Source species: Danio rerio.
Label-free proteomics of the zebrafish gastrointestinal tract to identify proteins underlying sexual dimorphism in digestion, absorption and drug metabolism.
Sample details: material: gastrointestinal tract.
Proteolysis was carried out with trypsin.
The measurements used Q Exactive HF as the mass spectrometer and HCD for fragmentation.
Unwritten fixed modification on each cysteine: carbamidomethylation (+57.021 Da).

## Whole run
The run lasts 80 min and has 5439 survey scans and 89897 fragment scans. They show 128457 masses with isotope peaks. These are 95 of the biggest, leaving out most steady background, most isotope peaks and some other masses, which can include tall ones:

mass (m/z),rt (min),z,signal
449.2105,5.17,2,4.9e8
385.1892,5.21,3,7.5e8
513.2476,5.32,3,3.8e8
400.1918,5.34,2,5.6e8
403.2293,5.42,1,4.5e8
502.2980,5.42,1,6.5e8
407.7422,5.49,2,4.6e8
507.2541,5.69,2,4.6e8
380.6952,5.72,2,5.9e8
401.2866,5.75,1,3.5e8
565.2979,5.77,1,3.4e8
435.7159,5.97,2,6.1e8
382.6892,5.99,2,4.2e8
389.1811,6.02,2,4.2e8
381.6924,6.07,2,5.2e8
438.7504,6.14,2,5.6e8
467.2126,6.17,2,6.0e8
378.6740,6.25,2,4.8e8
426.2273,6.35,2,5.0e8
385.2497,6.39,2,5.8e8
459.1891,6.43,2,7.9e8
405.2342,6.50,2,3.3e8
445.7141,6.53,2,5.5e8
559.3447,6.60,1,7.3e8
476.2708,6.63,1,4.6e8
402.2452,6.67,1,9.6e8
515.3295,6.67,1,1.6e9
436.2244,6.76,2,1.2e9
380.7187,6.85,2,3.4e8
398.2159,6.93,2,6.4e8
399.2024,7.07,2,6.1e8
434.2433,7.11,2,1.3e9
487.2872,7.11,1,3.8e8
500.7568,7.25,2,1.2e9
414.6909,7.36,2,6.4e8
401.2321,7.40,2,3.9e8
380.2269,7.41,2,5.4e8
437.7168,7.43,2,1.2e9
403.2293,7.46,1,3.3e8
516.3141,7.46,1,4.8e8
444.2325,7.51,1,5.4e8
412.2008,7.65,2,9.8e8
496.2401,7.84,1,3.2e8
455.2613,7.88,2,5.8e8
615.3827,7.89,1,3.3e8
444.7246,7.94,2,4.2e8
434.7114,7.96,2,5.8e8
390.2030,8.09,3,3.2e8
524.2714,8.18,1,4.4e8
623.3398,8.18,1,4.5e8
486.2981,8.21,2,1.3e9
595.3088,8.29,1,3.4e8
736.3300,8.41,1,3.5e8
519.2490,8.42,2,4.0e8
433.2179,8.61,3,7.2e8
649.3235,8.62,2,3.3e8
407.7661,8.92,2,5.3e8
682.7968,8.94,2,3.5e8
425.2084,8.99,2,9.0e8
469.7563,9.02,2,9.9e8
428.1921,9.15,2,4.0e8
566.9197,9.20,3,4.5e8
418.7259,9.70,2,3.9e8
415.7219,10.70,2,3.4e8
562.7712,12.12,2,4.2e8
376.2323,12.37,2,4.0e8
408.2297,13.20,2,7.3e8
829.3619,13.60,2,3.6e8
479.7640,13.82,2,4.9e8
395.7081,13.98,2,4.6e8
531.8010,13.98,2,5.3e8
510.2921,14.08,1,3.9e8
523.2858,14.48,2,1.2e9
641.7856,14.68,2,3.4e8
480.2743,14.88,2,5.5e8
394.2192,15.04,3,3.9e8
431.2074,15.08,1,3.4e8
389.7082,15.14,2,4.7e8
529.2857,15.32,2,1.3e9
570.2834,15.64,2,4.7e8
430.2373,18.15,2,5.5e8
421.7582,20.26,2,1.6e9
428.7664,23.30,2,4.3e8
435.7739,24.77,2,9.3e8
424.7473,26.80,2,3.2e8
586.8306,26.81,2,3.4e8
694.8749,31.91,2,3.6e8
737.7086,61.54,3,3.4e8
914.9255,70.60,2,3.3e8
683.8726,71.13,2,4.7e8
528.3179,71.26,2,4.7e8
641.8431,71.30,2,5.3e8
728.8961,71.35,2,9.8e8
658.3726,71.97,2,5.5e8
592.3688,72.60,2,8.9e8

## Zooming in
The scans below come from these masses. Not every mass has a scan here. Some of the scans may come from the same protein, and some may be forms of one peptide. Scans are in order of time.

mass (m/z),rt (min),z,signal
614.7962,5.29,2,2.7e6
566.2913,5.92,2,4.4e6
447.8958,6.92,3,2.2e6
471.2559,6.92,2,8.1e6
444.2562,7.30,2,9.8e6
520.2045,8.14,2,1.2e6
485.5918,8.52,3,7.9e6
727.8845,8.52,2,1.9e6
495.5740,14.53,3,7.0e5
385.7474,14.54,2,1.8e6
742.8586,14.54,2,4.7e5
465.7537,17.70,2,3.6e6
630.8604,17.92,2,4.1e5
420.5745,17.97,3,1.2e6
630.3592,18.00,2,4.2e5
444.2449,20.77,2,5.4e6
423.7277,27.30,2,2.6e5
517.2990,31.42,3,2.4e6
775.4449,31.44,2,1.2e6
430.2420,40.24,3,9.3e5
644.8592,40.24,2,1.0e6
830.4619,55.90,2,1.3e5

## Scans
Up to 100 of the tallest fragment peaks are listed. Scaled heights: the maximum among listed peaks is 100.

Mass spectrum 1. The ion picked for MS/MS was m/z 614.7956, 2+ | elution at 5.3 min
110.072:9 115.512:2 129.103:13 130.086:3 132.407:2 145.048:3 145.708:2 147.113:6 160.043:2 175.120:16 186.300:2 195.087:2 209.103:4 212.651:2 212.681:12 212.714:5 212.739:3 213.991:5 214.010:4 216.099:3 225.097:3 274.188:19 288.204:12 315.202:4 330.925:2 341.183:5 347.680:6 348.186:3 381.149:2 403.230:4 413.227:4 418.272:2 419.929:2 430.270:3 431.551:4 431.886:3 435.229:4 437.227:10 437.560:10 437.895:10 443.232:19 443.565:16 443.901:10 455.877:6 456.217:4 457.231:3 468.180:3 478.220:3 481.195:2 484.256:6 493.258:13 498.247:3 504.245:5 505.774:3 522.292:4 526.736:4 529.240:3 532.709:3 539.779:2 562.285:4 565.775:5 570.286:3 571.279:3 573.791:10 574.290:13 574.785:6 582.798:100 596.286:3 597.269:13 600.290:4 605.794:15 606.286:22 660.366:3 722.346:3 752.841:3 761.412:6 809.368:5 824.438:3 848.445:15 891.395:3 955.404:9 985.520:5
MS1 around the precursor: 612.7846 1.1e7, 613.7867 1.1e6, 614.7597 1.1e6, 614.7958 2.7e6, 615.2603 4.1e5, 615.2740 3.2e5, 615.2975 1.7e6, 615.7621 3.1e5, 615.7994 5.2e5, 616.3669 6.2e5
Putative peptide: NEHSTKEEVR
Assignment confidence: good
What each peak is: immonium H 110.07 | y1 175.12 | a2 216.10 | y2 274.19 | b3 381.15 | y3 403.23 | b4 468.18 | y8-H2O++ 484.26 | y8++ 493.26 | parent-H2O++ 605.79 | parent-NH3++ 606.29 | y5 660.37 | y6 761.41 | y7 848.45 | b8 955.40 | y8 985.52

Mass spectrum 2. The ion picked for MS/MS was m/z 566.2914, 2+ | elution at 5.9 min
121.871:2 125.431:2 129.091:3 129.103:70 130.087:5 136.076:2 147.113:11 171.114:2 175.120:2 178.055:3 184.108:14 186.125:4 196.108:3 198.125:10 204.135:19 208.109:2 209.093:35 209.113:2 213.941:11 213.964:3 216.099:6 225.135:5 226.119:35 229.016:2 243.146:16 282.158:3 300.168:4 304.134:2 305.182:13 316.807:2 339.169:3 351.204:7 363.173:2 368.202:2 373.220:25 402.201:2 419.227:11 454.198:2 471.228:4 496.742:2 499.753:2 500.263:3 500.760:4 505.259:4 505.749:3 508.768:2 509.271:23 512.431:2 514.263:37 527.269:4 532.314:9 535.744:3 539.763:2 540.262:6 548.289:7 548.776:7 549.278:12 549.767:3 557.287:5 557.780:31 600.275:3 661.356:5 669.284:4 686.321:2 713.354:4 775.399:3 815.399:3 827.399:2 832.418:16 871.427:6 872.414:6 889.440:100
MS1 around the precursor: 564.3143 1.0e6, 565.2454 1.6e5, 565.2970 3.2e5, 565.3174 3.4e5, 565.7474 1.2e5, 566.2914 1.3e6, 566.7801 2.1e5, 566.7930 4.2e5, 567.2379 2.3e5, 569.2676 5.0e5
Putative peptide: NKGGNELNTGK
Assignment confidence: firm
What each peak is: y1-H2O 129.10 | y1-NH3 130.09 | y1 147.11 | y2-H2O 186.13 | y2 204.14 | internal NT 216.10 | b2-H2O 225.14 | b2-NH3 226.12 | b2 243.15 | b3-H2O 282.16 | b3 300.17 | y3 305.18 | y4-NH3 402.20 | y4 419.23 | b5 471.23 | y10-H2O++ 500.26 | y10-NH3++ 500.76 | y10++ 509.27 | y5 532.31 | parent-H2O++ 557.29 | parent-NH3++ 557.78 | b6 600.28 | y6 661.36 | b7 713.35 | y7 775.40 | y8-NH3 815.40 | b8 827.40 | y8 832.42 | y9-H2O 871.43 | y9-NH3 872.41 | y9 889.44

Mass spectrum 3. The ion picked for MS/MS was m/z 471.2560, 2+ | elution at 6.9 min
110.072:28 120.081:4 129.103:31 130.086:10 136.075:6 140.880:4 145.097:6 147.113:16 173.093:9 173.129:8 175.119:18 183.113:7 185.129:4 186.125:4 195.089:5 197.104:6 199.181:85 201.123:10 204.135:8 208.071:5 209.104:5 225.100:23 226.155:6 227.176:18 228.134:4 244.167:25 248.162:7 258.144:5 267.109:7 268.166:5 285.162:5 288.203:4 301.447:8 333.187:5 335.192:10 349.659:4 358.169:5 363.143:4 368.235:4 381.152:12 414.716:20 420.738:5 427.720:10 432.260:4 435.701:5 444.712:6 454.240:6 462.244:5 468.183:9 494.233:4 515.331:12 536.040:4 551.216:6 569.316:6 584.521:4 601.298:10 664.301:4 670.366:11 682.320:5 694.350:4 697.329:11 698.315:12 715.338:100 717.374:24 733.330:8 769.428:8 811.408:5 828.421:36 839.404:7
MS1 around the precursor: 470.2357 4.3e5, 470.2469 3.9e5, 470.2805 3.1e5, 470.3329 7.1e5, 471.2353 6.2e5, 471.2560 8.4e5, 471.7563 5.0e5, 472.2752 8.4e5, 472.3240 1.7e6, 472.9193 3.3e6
Putative peptide: LLNEHSTK
Assignment confidence: firm
What each peak is: immonium H 110.07 | y1-H2O 129.10 | y1-NH3 130.09 | y1 147.11 | internal HS-CO 197.10 | a2 199.18 | internal HS 225.10 | b2 227.18 | internal LN 228.13 | y2 248.16 | internal EH 267.11 | y3 335.19 | y6-NH3++ 349.66 | y6++ 358.17 | internal NEH-H2O 363.14 | internal NEH 381.15 | y7++ 414.72 | y4-H2O 454.24 | parent-H2O++ 462.24 | internal NEHS 468.18 | internal LNEH 494.23 | y5 601.30 | b6 694.35 | y6-H2O 697.33 | y6-NH3 698.32 | y6 715.34 | y7-NH3 811.41 | y7 828.42

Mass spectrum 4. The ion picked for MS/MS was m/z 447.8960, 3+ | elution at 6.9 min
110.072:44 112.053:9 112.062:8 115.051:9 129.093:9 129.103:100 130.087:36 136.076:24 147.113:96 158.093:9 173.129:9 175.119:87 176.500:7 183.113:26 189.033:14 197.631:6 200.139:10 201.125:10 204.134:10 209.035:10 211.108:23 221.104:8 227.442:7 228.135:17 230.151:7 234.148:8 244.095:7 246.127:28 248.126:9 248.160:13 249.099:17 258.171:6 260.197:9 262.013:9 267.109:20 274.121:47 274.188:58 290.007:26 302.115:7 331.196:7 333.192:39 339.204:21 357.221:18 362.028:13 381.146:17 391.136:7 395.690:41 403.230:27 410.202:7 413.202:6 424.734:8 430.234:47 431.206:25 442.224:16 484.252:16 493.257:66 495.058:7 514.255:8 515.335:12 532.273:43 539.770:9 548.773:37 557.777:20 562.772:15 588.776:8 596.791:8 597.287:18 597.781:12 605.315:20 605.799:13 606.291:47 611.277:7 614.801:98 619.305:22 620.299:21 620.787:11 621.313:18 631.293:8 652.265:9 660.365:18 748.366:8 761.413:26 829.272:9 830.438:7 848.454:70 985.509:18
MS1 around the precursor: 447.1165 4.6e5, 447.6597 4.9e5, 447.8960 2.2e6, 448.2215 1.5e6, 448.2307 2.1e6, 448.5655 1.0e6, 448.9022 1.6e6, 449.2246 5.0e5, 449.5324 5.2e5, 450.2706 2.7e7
Against scan 1, the neutral mass is about 113.09 Da heavier. Shared peaks include that scan's y1, y2, y3, y5, y6, y7, y8 and y8++.
Putative peptide: LNEHSTKEEVR
Assignment confidence: firm
What each peak is: immonium H 110.07 | y1-NH3 158.09 | y1 175.12 | a2 200.14 | b2-NH3 211.11 | b2 228.14 | internal TK 230.15 | internal NE 244.10 | internal EH-H2O 249.10 | internal EH 267.11 | y2 274.19 | y3 403.23 | y10+++ 410.20 | parent-NH3+++ 442.22 | y8-H2O++ 484.25 | y8++ 493.26 | y4 532.27 | y9-H2O++ 548.77 | y9++ 557.78 | y10-H2O++ 605.80 | y10-NH3++ 606.29 | y10++ 614.80 | y5 660.37 | y6 761.41 | y7-H2O 830.44 | y7 848.45 | y8 985.51

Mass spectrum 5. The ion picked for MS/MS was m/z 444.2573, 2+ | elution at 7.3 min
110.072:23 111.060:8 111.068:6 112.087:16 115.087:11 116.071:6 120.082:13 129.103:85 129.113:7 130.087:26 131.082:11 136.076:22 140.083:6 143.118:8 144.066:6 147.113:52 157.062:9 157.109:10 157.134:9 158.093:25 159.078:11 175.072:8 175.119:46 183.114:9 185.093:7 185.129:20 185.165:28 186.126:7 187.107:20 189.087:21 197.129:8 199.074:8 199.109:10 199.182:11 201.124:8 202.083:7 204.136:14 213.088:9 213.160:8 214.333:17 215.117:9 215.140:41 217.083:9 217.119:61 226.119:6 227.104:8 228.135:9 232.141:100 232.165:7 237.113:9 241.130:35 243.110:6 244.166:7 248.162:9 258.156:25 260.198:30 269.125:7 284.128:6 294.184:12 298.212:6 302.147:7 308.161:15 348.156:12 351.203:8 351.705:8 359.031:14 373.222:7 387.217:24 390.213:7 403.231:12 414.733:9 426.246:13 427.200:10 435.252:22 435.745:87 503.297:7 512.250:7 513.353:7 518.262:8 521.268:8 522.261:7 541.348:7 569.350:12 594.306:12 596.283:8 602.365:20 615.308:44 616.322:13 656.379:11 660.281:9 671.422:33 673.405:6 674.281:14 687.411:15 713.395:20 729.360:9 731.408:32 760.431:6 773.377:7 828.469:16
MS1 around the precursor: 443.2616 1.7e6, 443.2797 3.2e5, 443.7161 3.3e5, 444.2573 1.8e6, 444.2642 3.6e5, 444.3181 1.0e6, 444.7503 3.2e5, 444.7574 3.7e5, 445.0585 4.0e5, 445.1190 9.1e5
Putative peptide: REVLASGR
Assignment confidence: firm
What each peak is: immonium R-NH3 112.09 | a1 129.11 | y1-H2O 157.11 | y1-NH3 158.09 | y1 175.12 | y2-NH3 215.12 | y2 232.14 | a2 258.16 | b2-NH3 269.13 | y3-NH3 302.15 | y4 390.21 | parent-H2O++ 435.25 | parent-NH3++ 435.75 | y5 503.30 | a5 541.35 | b5 569.35 | y6 602.37 | b6 656.38 | b7 713.40 | y7 731.41

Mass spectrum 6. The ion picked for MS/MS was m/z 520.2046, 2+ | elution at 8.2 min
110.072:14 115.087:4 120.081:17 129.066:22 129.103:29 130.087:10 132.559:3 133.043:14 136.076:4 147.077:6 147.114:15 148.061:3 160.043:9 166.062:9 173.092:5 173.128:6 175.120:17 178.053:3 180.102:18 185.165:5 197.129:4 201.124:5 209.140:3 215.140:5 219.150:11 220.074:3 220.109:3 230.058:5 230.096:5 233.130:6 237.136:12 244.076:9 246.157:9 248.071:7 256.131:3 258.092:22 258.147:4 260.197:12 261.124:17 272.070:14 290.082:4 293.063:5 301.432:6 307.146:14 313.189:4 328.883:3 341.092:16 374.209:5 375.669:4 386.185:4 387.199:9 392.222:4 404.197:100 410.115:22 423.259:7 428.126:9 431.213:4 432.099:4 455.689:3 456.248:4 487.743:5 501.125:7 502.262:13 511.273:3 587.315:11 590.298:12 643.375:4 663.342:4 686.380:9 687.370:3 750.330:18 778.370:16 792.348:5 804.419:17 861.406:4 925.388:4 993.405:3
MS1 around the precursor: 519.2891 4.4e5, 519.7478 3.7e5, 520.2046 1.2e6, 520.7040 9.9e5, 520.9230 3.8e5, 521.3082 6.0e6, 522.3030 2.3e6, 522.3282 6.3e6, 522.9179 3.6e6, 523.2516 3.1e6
Putative peptide: ECCSVPCK
Assignment confidence: firm
What each peak is: y1-H2O 129.10 | y1-NH3 130.09 | immonium C(cam) 133.04 | y1 147.11 | b2-H2O 272.07 | b2 290.08 | y2 307.15 | y6++ 375.67 | y3-H2O 386.19 | y3 404.20 | b3-H2O 432.10 | y7++ 455.69 | y5 590.30 | y6 750.33

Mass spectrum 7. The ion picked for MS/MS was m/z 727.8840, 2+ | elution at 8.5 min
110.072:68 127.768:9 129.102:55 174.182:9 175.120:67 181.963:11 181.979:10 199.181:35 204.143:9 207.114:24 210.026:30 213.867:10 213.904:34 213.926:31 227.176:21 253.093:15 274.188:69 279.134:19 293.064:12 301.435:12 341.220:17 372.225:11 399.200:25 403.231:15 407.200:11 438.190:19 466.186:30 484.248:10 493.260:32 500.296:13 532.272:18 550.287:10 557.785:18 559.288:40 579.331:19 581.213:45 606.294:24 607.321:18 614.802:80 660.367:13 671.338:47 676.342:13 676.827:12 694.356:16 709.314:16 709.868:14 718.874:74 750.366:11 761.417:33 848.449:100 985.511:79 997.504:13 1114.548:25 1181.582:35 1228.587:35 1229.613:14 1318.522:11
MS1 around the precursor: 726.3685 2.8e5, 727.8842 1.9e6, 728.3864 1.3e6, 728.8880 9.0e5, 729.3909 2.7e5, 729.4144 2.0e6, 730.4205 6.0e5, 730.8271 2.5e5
Against scan 4, this peptide measures about 113.09 Da heavier. Shared peaks include scan 4's y4, y5, y6, y7, y8, y8++, y9++ and y10++. Moved by the same mass: that scan's b2 to 341.22 (b3 here).
Putative peptide: LLNEHSTKEEVR
Assignment confidence: firm
What each peak is: immonium H 110.07 | y1 175.12 | a2 199.18 | b2 227.18 | y2 274.19 | b3 341.22 | y3 403.23 | y8-H2O++ 484.25 | y8++ 493.26 | y4 532.27 | y9++ 557.79 | a5 579.33 | y10-NH3++ 606.29 | b5 607.32 | y10++ 614.80 | y5 660.37 | y11++ 671.34 | b6-H2O 676.34 | b6 694.36 | parent-H2O++ 718.87 | y6 761.42 | y7 848.45 | y8 985.51 | y9 1114.55 | b10 1181.58 | y10 1228.59

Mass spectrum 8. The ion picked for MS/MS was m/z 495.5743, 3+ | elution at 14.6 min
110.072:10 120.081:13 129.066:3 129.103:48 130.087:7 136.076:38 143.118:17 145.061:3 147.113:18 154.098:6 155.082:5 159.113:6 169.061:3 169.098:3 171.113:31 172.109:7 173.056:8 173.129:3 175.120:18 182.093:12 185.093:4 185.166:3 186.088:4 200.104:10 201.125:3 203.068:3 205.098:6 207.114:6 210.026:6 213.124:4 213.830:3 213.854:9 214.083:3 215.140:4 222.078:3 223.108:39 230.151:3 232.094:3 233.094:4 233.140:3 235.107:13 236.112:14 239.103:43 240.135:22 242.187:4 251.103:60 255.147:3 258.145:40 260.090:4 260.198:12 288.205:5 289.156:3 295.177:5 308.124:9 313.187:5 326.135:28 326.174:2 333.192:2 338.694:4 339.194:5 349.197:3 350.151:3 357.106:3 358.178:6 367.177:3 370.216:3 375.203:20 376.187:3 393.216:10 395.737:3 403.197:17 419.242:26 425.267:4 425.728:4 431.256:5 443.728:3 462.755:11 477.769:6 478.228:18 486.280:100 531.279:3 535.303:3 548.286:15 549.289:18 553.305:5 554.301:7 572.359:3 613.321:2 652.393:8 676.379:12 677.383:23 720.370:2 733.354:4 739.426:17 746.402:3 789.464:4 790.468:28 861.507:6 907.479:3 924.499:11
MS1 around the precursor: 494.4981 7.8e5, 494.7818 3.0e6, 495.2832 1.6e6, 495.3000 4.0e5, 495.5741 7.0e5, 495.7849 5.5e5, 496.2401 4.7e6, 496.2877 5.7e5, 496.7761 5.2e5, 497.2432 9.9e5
Putative peptide: DGSDSVGQSGVAHIR
Assignment confidence: good
What each peak is: immonium H 110.07 | a2 145.06 | b2 173.06 | y1 175.12 | a3 232.09 | b3 260.09 | y2 288.21 | b4-H2O 357.11 | y7++ 370.22 | y3 425.27 | y8-NH3++ 425.73 | y9++ 462.76 | y12++ 613.32 | y6 652.39 | y7 739.43 | y9-NH3 907.48 | y9 924.50

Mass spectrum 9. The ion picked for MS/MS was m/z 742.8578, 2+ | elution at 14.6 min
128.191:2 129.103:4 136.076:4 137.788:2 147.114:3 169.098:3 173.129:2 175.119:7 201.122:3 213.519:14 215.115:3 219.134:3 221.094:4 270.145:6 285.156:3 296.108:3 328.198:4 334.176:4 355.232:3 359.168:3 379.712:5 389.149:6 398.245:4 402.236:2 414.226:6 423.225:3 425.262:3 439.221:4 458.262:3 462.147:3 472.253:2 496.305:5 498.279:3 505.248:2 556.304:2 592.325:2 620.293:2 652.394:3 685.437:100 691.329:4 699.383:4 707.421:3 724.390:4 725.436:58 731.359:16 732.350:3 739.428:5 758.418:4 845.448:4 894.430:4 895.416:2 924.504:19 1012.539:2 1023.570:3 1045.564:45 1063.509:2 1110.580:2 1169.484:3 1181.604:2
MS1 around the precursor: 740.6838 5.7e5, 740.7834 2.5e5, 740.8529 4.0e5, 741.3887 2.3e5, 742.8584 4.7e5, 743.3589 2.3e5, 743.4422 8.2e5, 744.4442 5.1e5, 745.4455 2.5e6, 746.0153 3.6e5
Same neutral mass as scan 8, in a different charge state and at about the same time. The peaks in common include that scan's y1, y3, y6, y7 and y9.
Putative peptide: DGSDSVGQSGVAHIR
Assignment confidence: good
What each peak is: y1 175.12 | y3 425.26 | b5 462.15 | y4 496.31 | y6 652.39 | y7 739.43 | y9 924.50 | y10 1023.57

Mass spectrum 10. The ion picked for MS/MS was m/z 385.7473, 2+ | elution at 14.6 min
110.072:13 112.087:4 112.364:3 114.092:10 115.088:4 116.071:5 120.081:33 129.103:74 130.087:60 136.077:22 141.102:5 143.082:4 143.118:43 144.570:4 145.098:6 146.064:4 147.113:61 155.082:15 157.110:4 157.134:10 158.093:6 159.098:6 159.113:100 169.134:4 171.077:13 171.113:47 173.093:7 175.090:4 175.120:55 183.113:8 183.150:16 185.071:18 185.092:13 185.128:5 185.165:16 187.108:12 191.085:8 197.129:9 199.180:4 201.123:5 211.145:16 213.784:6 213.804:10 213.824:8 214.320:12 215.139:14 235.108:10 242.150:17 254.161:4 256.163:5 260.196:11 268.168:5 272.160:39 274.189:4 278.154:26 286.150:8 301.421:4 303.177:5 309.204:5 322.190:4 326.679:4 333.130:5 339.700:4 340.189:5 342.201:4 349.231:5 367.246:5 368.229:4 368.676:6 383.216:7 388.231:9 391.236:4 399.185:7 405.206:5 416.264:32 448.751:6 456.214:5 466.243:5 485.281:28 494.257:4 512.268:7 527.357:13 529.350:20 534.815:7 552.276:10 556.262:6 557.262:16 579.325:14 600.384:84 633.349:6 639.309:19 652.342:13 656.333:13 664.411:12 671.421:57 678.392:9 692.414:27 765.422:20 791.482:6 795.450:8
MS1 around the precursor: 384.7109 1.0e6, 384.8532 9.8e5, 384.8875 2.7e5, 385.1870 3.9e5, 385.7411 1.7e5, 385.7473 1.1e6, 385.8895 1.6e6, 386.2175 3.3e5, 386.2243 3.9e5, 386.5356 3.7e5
Putative peptide: VAAILQR
Assignment confidence: firm
What each peak is: immonium R-NH3 112.09 | a2 143.12 | y1-H2O 157.11 | y1-NH3 158.09 | b2 171.11 | y1 175.12 | b3 242.15 | y2-NH3 286.15 | y2 303.18 | y3 416.26 | y4 529.35 | y5 600.38 | y6 671.42

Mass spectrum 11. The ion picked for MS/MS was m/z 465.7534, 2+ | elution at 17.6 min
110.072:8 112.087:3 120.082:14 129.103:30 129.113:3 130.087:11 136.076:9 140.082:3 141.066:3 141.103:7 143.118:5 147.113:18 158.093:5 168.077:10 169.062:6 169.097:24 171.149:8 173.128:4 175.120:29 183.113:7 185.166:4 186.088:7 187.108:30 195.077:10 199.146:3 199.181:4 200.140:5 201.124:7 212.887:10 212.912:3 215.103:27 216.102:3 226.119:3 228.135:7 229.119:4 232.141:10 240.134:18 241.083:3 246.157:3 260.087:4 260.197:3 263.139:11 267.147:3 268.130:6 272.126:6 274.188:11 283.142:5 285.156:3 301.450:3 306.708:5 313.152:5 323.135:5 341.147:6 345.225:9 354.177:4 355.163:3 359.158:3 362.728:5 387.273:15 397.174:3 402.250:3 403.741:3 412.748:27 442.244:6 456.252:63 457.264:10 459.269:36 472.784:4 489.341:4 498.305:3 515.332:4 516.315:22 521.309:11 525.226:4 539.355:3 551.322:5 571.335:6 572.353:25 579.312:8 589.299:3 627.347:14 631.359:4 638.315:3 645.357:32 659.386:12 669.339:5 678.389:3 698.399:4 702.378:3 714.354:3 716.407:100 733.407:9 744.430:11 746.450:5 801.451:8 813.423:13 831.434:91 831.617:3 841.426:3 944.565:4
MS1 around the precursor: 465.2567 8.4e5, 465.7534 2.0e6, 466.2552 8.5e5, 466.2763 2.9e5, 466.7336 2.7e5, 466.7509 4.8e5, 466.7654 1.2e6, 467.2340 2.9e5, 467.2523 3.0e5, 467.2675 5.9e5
Putative peptide: VDGSINLGR
Assignment confidence: firm
What each peak is: immonium R-NH3 112.09 | immonium R 129.11 | y1-NH3 158.09 | y1 175.12 | a2 187.11 | b2 215.10 | y2 232.14 | internal DGS 260.09 | b3 272.13 | internal NLG 285.16 | b4-H2O 341.15 | y3 345.23 | b4 359.16 | y4-NH3 442.24 | y4 459.27 | y5 572.35 | y6 659.39 | y7-H2O 698.40 | y7 716.41 | y8-H2O 813.42 | y8 831.43

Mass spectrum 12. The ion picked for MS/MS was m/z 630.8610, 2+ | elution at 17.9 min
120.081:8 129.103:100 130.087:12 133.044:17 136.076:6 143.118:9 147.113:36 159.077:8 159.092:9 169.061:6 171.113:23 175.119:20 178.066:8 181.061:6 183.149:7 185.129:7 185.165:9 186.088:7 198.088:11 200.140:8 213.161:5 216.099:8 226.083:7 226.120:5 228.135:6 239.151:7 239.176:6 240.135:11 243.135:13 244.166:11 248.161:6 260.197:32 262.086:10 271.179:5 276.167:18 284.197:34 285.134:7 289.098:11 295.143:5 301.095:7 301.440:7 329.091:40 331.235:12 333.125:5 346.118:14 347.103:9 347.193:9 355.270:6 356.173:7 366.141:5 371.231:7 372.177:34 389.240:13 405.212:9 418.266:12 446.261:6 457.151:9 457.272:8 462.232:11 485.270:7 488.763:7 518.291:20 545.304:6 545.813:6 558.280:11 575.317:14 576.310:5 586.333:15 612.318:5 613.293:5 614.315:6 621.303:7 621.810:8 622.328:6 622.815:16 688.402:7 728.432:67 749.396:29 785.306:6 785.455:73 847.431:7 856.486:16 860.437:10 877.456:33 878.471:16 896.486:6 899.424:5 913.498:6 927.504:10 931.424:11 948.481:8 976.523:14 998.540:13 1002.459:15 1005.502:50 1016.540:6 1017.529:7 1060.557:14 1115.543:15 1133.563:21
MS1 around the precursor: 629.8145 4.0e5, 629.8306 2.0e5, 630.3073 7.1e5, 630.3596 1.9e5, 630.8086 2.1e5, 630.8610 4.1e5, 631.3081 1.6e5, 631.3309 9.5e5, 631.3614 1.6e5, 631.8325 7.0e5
Putative peptide: VALVQYGERPK with an M+1 precursor
Assignment confidence: firm
What each peak is: y1-H2O 129.10 | y1-NH3 130.09 | immonium Y 136.08 | a2 143.12 | y1 147.11 | b2 171.11 | y2 244.17 | b3 284.20 | y8++ 488.76 | y9++ 545.30 | y5 586.33 | y6 749.40 | y7 877.46 | y8 976.52 | b9-H2O 998.54 | b9 1016.54

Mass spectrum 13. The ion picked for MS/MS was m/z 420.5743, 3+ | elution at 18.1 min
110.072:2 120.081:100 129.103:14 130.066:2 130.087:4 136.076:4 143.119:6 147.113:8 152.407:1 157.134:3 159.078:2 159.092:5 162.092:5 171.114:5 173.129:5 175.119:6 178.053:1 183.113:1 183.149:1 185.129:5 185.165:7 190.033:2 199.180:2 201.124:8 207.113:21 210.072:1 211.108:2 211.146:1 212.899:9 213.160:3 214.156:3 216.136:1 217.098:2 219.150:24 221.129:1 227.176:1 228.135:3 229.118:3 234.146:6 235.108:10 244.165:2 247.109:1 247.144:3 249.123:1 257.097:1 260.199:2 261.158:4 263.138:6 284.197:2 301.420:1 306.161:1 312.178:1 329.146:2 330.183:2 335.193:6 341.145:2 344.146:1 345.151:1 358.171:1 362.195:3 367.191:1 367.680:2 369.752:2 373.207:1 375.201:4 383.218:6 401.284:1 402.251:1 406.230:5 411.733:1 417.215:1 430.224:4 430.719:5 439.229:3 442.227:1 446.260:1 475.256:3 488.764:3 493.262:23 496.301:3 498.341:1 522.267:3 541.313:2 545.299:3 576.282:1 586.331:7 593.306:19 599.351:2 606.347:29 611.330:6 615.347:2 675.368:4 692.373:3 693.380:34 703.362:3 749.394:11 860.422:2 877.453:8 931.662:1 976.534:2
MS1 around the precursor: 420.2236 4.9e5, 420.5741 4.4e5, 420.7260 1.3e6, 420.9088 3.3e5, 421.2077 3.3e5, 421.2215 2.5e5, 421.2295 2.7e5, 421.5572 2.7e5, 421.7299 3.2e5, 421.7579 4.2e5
Putative peptide: VALVQYGERPK
Assignment confidence: firm
What each peak is: y1-H2O 129.10 | y1-NH3 130.09 | immonium Y 136.08 | a2 143.12 | y1 147.11 | b2 171.11 | y2 244.17 | b3 284.20 | y6++ 375.20 | y7-H2O++ 430.22 | y7-NH3++ 430.72 | y7++ 439.23 | y8++ 488.76 | y5 586.33 | y6 749.39 | y7-NH3 860.42 | y7 877.45
Probable second peptide in the scan: FSISATSK (2+, m/z 420.73): y2 234.15 | b2 235.11 | y3 335.19 | y4 406.23 | y5 493.26 | y6 606.35 | y7 693.38

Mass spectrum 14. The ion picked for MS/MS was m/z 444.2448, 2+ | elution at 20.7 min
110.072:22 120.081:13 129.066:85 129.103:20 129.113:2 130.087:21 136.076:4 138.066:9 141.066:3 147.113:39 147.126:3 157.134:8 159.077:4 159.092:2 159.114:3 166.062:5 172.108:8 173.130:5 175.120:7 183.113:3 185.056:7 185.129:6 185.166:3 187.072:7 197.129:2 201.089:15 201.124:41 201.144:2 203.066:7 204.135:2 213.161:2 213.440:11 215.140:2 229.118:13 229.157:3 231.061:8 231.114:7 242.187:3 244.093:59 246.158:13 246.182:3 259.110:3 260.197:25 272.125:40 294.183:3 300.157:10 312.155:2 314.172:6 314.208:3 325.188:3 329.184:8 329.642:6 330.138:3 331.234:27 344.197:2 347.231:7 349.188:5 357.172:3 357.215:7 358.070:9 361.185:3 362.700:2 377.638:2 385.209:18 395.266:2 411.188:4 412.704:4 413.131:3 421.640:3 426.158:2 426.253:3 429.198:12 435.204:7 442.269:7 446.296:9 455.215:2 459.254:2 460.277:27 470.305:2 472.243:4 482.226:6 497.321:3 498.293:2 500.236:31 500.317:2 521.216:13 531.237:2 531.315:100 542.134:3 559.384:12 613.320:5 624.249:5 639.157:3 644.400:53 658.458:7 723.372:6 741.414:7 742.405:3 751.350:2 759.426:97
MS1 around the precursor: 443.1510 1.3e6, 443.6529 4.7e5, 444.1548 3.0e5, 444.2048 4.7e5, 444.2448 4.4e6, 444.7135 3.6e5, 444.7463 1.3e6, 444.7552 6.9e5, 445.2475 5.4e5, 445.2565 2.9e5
Putative peptide: GADLAEAIK
Assignment confidence: firm
What each peak is: b2 129.07 | y1-H2O 129.10 | y1-NH3 130.09 | y1 147.11 | internal LA-CO 157.13 | internal AD-CO 159.08 | internal LA 185.13 | internal AD 187.07 | internal AE 201.09 | internal DL-CO 201.12 | internal DL 229.12 | y2-H2O 242.19 | b3 244.09 | y2 260.20 | internal AEA 272.13 | internal ADL 300.16 | internal LAE 314.17 | y3-NH3 314.21 | y3 331.23 | internal LAEA 385.21 | internal DLAE 429.20 | y4-H2O 442.27 | y4 460.28 | y5 531.32 | y6 644.40 | b8-H2O 723.37 | y7-H2O 741.41 | y7-NH3 742.41 | y7 759.43

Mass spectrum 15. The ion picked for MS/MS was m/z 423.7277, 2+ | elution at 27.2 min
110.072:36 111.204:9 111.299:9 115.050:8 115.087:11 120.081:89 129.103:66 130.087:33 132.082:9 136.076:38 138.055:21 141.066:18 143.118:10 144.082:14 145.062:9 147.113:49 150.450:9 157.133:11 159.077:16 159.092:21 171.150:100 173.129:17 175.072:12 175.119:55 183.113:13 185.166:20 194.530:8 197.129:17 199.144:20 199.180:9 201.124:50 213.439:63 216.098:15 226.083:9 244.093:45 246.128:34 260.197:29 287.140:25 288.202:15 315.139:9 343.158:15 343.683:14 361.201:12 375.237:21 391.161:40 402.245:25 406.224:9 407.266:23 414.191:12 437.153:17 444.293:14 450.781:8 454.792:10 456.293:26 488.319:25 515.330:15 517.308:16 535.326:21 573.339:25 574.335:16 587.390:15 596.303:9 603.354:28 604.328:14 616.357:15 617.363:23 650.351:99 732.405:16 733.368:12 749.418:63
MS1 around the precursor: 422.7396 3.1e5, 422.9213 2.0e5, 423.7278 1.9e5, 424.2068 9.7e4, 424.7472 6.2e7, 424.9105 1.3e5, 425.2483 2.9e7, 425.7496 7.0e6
Putative peptide: NEFPAIR
Assignment confidence: firm
What each peak is: immonium F 120.08 | y1 175.12 | a2 216.10 | b2-H2O 226.08 | b2 244.09 | y2 288.20 | b3 391.16 | y4 456.29 | y6 732.41

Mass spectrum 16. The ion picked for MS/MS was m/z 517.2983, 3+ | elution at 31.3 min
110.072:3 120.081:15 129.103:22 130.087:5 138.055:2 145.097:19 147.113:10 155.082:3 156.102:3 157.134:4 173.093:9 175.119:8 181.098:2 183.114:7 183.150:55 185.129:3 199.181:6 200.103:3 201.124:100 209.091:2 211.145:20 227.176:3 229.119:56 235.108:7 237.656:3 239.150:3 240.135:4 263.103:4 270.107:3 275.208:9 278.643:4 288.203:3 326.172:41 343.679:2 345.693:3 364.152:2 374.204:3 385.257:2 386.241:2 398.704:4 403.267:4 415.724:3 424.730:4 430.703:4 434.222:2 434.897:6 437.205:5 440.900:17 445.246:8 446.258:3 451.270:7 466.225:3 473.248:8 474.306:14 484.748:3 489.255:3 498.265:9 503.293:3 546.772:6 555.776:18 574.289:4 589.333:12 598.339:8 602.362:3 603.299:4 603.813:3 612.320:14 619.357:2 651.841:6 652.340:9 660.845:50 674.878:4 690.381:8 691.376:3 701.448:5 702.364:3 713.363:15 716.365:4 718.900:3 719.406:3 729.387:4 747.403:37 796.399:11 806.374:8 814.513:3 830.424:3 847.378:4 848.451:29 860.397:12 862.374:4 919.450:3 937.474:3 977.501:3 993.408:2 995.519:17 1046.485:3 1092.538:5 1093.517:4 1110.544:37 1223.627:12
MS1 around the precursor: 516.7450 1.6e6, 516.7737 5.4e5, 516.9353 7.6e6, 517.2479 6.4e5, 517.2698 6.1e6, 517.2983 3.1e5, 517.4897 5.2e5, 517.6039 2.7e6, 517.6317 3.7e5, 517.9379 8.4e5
Putative peptide: LAQASQHLVVLTGGR
Assignment confidence: good
What each peak is: immonium H 110.07 | a2 157.13 | y1 175.12 | b2 185.13 | y5 503.29 | y6 602.36 | y12++ 619.36 | y13-NH3++ 674.88 | y14++ 718.90 | y14++ isotope 719.41 | y8 814.51
Probable second peptide in the scan: VEPLDFTGTDAQKK (3+, m/z 516.94): y1 147.11 | b2 229.12 | y2 275.21 | b3 326.17 | y3 403.27 | y4 474.31 | y5 589.33 | y6 690.38 | y7 747.40 | y8 848.45 | y9 995.52 | y10 1110.54 | y11 1223.63

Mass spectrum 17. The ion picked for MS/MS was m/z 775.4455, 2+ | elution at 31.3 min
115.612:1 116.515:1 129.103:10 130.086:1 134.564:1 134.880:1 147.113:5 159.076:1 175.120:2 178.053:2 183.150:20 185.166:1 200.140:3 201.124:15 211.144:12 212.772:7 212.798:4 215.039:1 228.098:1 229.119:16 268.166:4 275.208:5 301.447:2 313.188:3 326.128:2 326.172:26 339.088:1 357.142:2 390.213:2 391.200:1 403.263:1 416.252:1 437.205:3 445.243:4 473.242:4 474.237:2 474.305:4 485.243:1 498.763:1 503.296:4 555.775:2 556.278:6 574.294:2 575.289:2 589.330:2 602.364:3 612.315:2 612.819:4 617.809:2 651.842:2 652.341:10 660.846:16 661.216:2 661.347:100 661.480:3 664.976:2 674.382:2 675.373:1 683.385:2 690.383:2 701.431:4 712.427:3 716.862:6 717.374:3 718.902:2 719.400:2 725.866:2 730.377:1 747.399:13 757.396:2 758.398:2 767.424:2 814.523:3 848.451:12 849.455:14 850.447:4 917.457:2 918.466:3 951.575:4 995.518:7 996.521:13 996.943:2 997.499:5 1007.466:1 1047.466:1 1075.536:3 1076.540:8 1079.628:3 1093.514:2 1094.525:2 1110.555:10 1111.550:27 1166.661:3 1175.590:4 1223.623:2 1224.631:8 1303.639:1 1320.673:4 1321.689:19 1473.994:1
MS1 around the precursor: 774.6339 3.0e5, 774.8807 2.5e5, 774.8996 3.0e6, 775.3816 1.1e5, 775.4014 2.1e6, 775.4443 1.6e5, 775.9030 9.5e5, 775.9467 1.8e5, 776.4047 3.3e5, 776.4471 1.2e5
The same neutral mass as scan 16, in a different charge state and at about the same time. Recurring here: scan 16's y1, y5, y6, y8 and y14++.
Putative peptide: LAQASQHLVVLTGGR
Assignment confidence: good
What each peak is: y1 175.12 | b3 313.19 | y4 390.21 | y5 503.30 | y6 602.36 | y13-H2O++ 674.38 | y13++ 683.39 | y7 701.43 | y14++ 718.90 | y14++ isotope 719.40 | y8 814.52 | b8 849.46 | y9 951.58 | y10 1079.63 | y11 1166.66
Probable second peptide in the scan: VEPLDFTGTDAQKK (2+, m/z 774.90): y1 147.11 | b2 229.12 | y2 275.21 | b3 326.17 | y4 474.31 | y5 589.33 | y6 690.38 | y7 747.40 | y8 848.45 | y9 995.52 | y11 1223.62

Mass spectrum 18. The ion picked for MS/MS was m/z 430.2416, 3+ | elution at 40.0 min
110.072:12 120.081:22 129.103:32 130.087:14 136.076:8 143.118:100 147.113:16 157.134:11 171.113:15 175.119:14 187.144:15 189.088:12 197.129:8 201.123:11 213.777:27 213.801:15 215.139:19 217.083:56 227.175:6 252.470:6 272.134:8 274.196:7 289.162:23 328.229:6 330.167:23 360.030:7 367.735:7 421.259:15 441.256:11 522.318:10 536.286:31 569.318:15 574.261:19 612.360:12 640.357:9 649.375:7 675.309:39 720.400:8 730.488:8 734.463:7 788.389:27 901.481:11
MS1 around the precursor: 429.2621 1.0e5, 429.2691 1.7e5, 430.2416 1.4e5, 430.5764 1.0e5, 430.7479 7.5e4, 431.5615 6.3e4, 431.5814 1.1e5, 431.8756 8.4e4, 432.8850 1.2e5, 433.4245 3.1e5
Putative peptide: RNLGQAIDFVR
Assignment confidence: good
What each peak is: immonium F 120.08 | y1 175.12 | y3 421.26 | b4 441.26 | y4 536.29 | b5 569.32 | a6 612.36 | b6 640.36 | y5 649.38 | y6 720.40

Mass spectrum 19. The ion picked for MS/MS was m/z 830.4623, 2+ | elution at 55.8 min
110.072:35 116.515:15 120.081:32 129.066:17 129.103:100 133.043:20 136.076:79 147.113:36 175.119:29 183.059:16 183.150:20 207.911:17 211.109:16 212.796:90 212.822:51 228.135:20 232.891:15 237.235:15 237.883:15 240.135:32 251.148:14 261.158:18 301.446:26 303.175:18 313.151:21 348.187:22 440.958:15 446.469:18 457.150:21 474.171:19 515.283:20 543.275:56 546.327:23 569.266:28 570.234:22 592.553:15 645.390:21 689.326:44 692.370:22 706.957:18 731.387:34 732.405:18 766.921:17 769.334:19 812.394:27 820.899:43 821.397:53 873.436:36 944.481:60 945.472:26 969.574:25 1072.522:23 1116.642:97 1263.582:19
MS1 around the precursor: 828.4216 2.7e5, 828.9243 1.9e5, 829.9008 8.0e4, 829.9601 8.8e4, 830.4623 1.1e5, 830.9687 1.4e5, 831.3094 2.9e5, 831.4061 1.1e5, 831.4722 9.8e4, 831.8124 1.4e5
Putative peptide: KEEGVPQFVVVVSGGK with an M+1 precursor
Assignment confidence: good
What each peak is: immonium F 120.08 | y1-H2O 129.10 | y1 147.11 | b2-H2O 240.14 | y3 261.16 | y4 348.19 | a5 515.28 | b5 543.28 | y6 546.33 | y7 645.39 | y11 1116.64

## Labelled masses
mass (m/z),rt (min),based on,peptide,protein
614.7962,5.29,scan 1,NEHSTKEEVR,col6a3
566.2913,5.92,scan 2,NKGGNELNTGK,col6a3
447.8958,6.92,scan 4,LNEHSTKEEVR,col6a3
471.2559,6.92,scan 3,LLNEHSTK,col6a3
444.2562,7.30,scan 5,REVLASGR,col6a3
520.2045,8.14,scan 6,ECCSVPCK,col6a3
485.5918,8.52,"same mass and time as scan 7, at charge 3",LLNEHSTKEEVR,col6a3
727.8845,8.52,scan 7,LLNEHSTKEEVR,col6a3
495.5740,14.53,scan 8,DGSDSVGQSGVAHIR,col6a3
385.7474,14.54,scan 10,VAAILQR,col6a3
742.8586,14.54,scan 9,DGSDSVGQSGVAHIR,col6a3
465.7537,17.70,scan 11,VDGSINLGR,col6a3
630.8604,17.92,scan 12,VALVQYGERPK with an M+1 precursor,col6a3
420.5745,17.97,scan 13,VALVQYGERPK,col6a3
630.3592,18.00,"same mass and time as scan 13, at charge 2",VALVQYGERPK,col6a3
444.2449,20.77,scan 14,GADLAEAIK,col6a3
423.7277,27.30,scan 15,NEFPAIR,col6a3
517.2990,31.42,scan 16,LAQASQHLVVLTGGR,col6a3
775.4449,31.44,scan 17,LAQASQHLVVLTGGR,col6a3
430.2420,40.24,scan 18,RNLGQAIDFVR,col6a3
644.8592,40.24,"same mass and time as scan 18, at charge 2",RNLGQAIDFVR,col6a3
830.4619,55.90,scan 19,KEEGVPQFVVVVSGGK with an M+1 precursor,col6a3

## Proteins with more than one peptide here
- Scans 1, 2, 3, 4, 5, 6, 7, 8, 9, 10, 11, 12, 13, 14, 15, 16, 17, 18 and 19: 16 peptides of Uncharacterized protein col6a3 isoform X1 (col6a3, A0AC58GGD6). These scans cover residues 11681-11699, 11703-11718, 11823-11829, 11862-11873, 11881-11891, 12016-12030, 12049-12059, 12087-12095, 12110-12124, 12217-12225, 12434-12440 and 12600-12607 of its 13818 residues.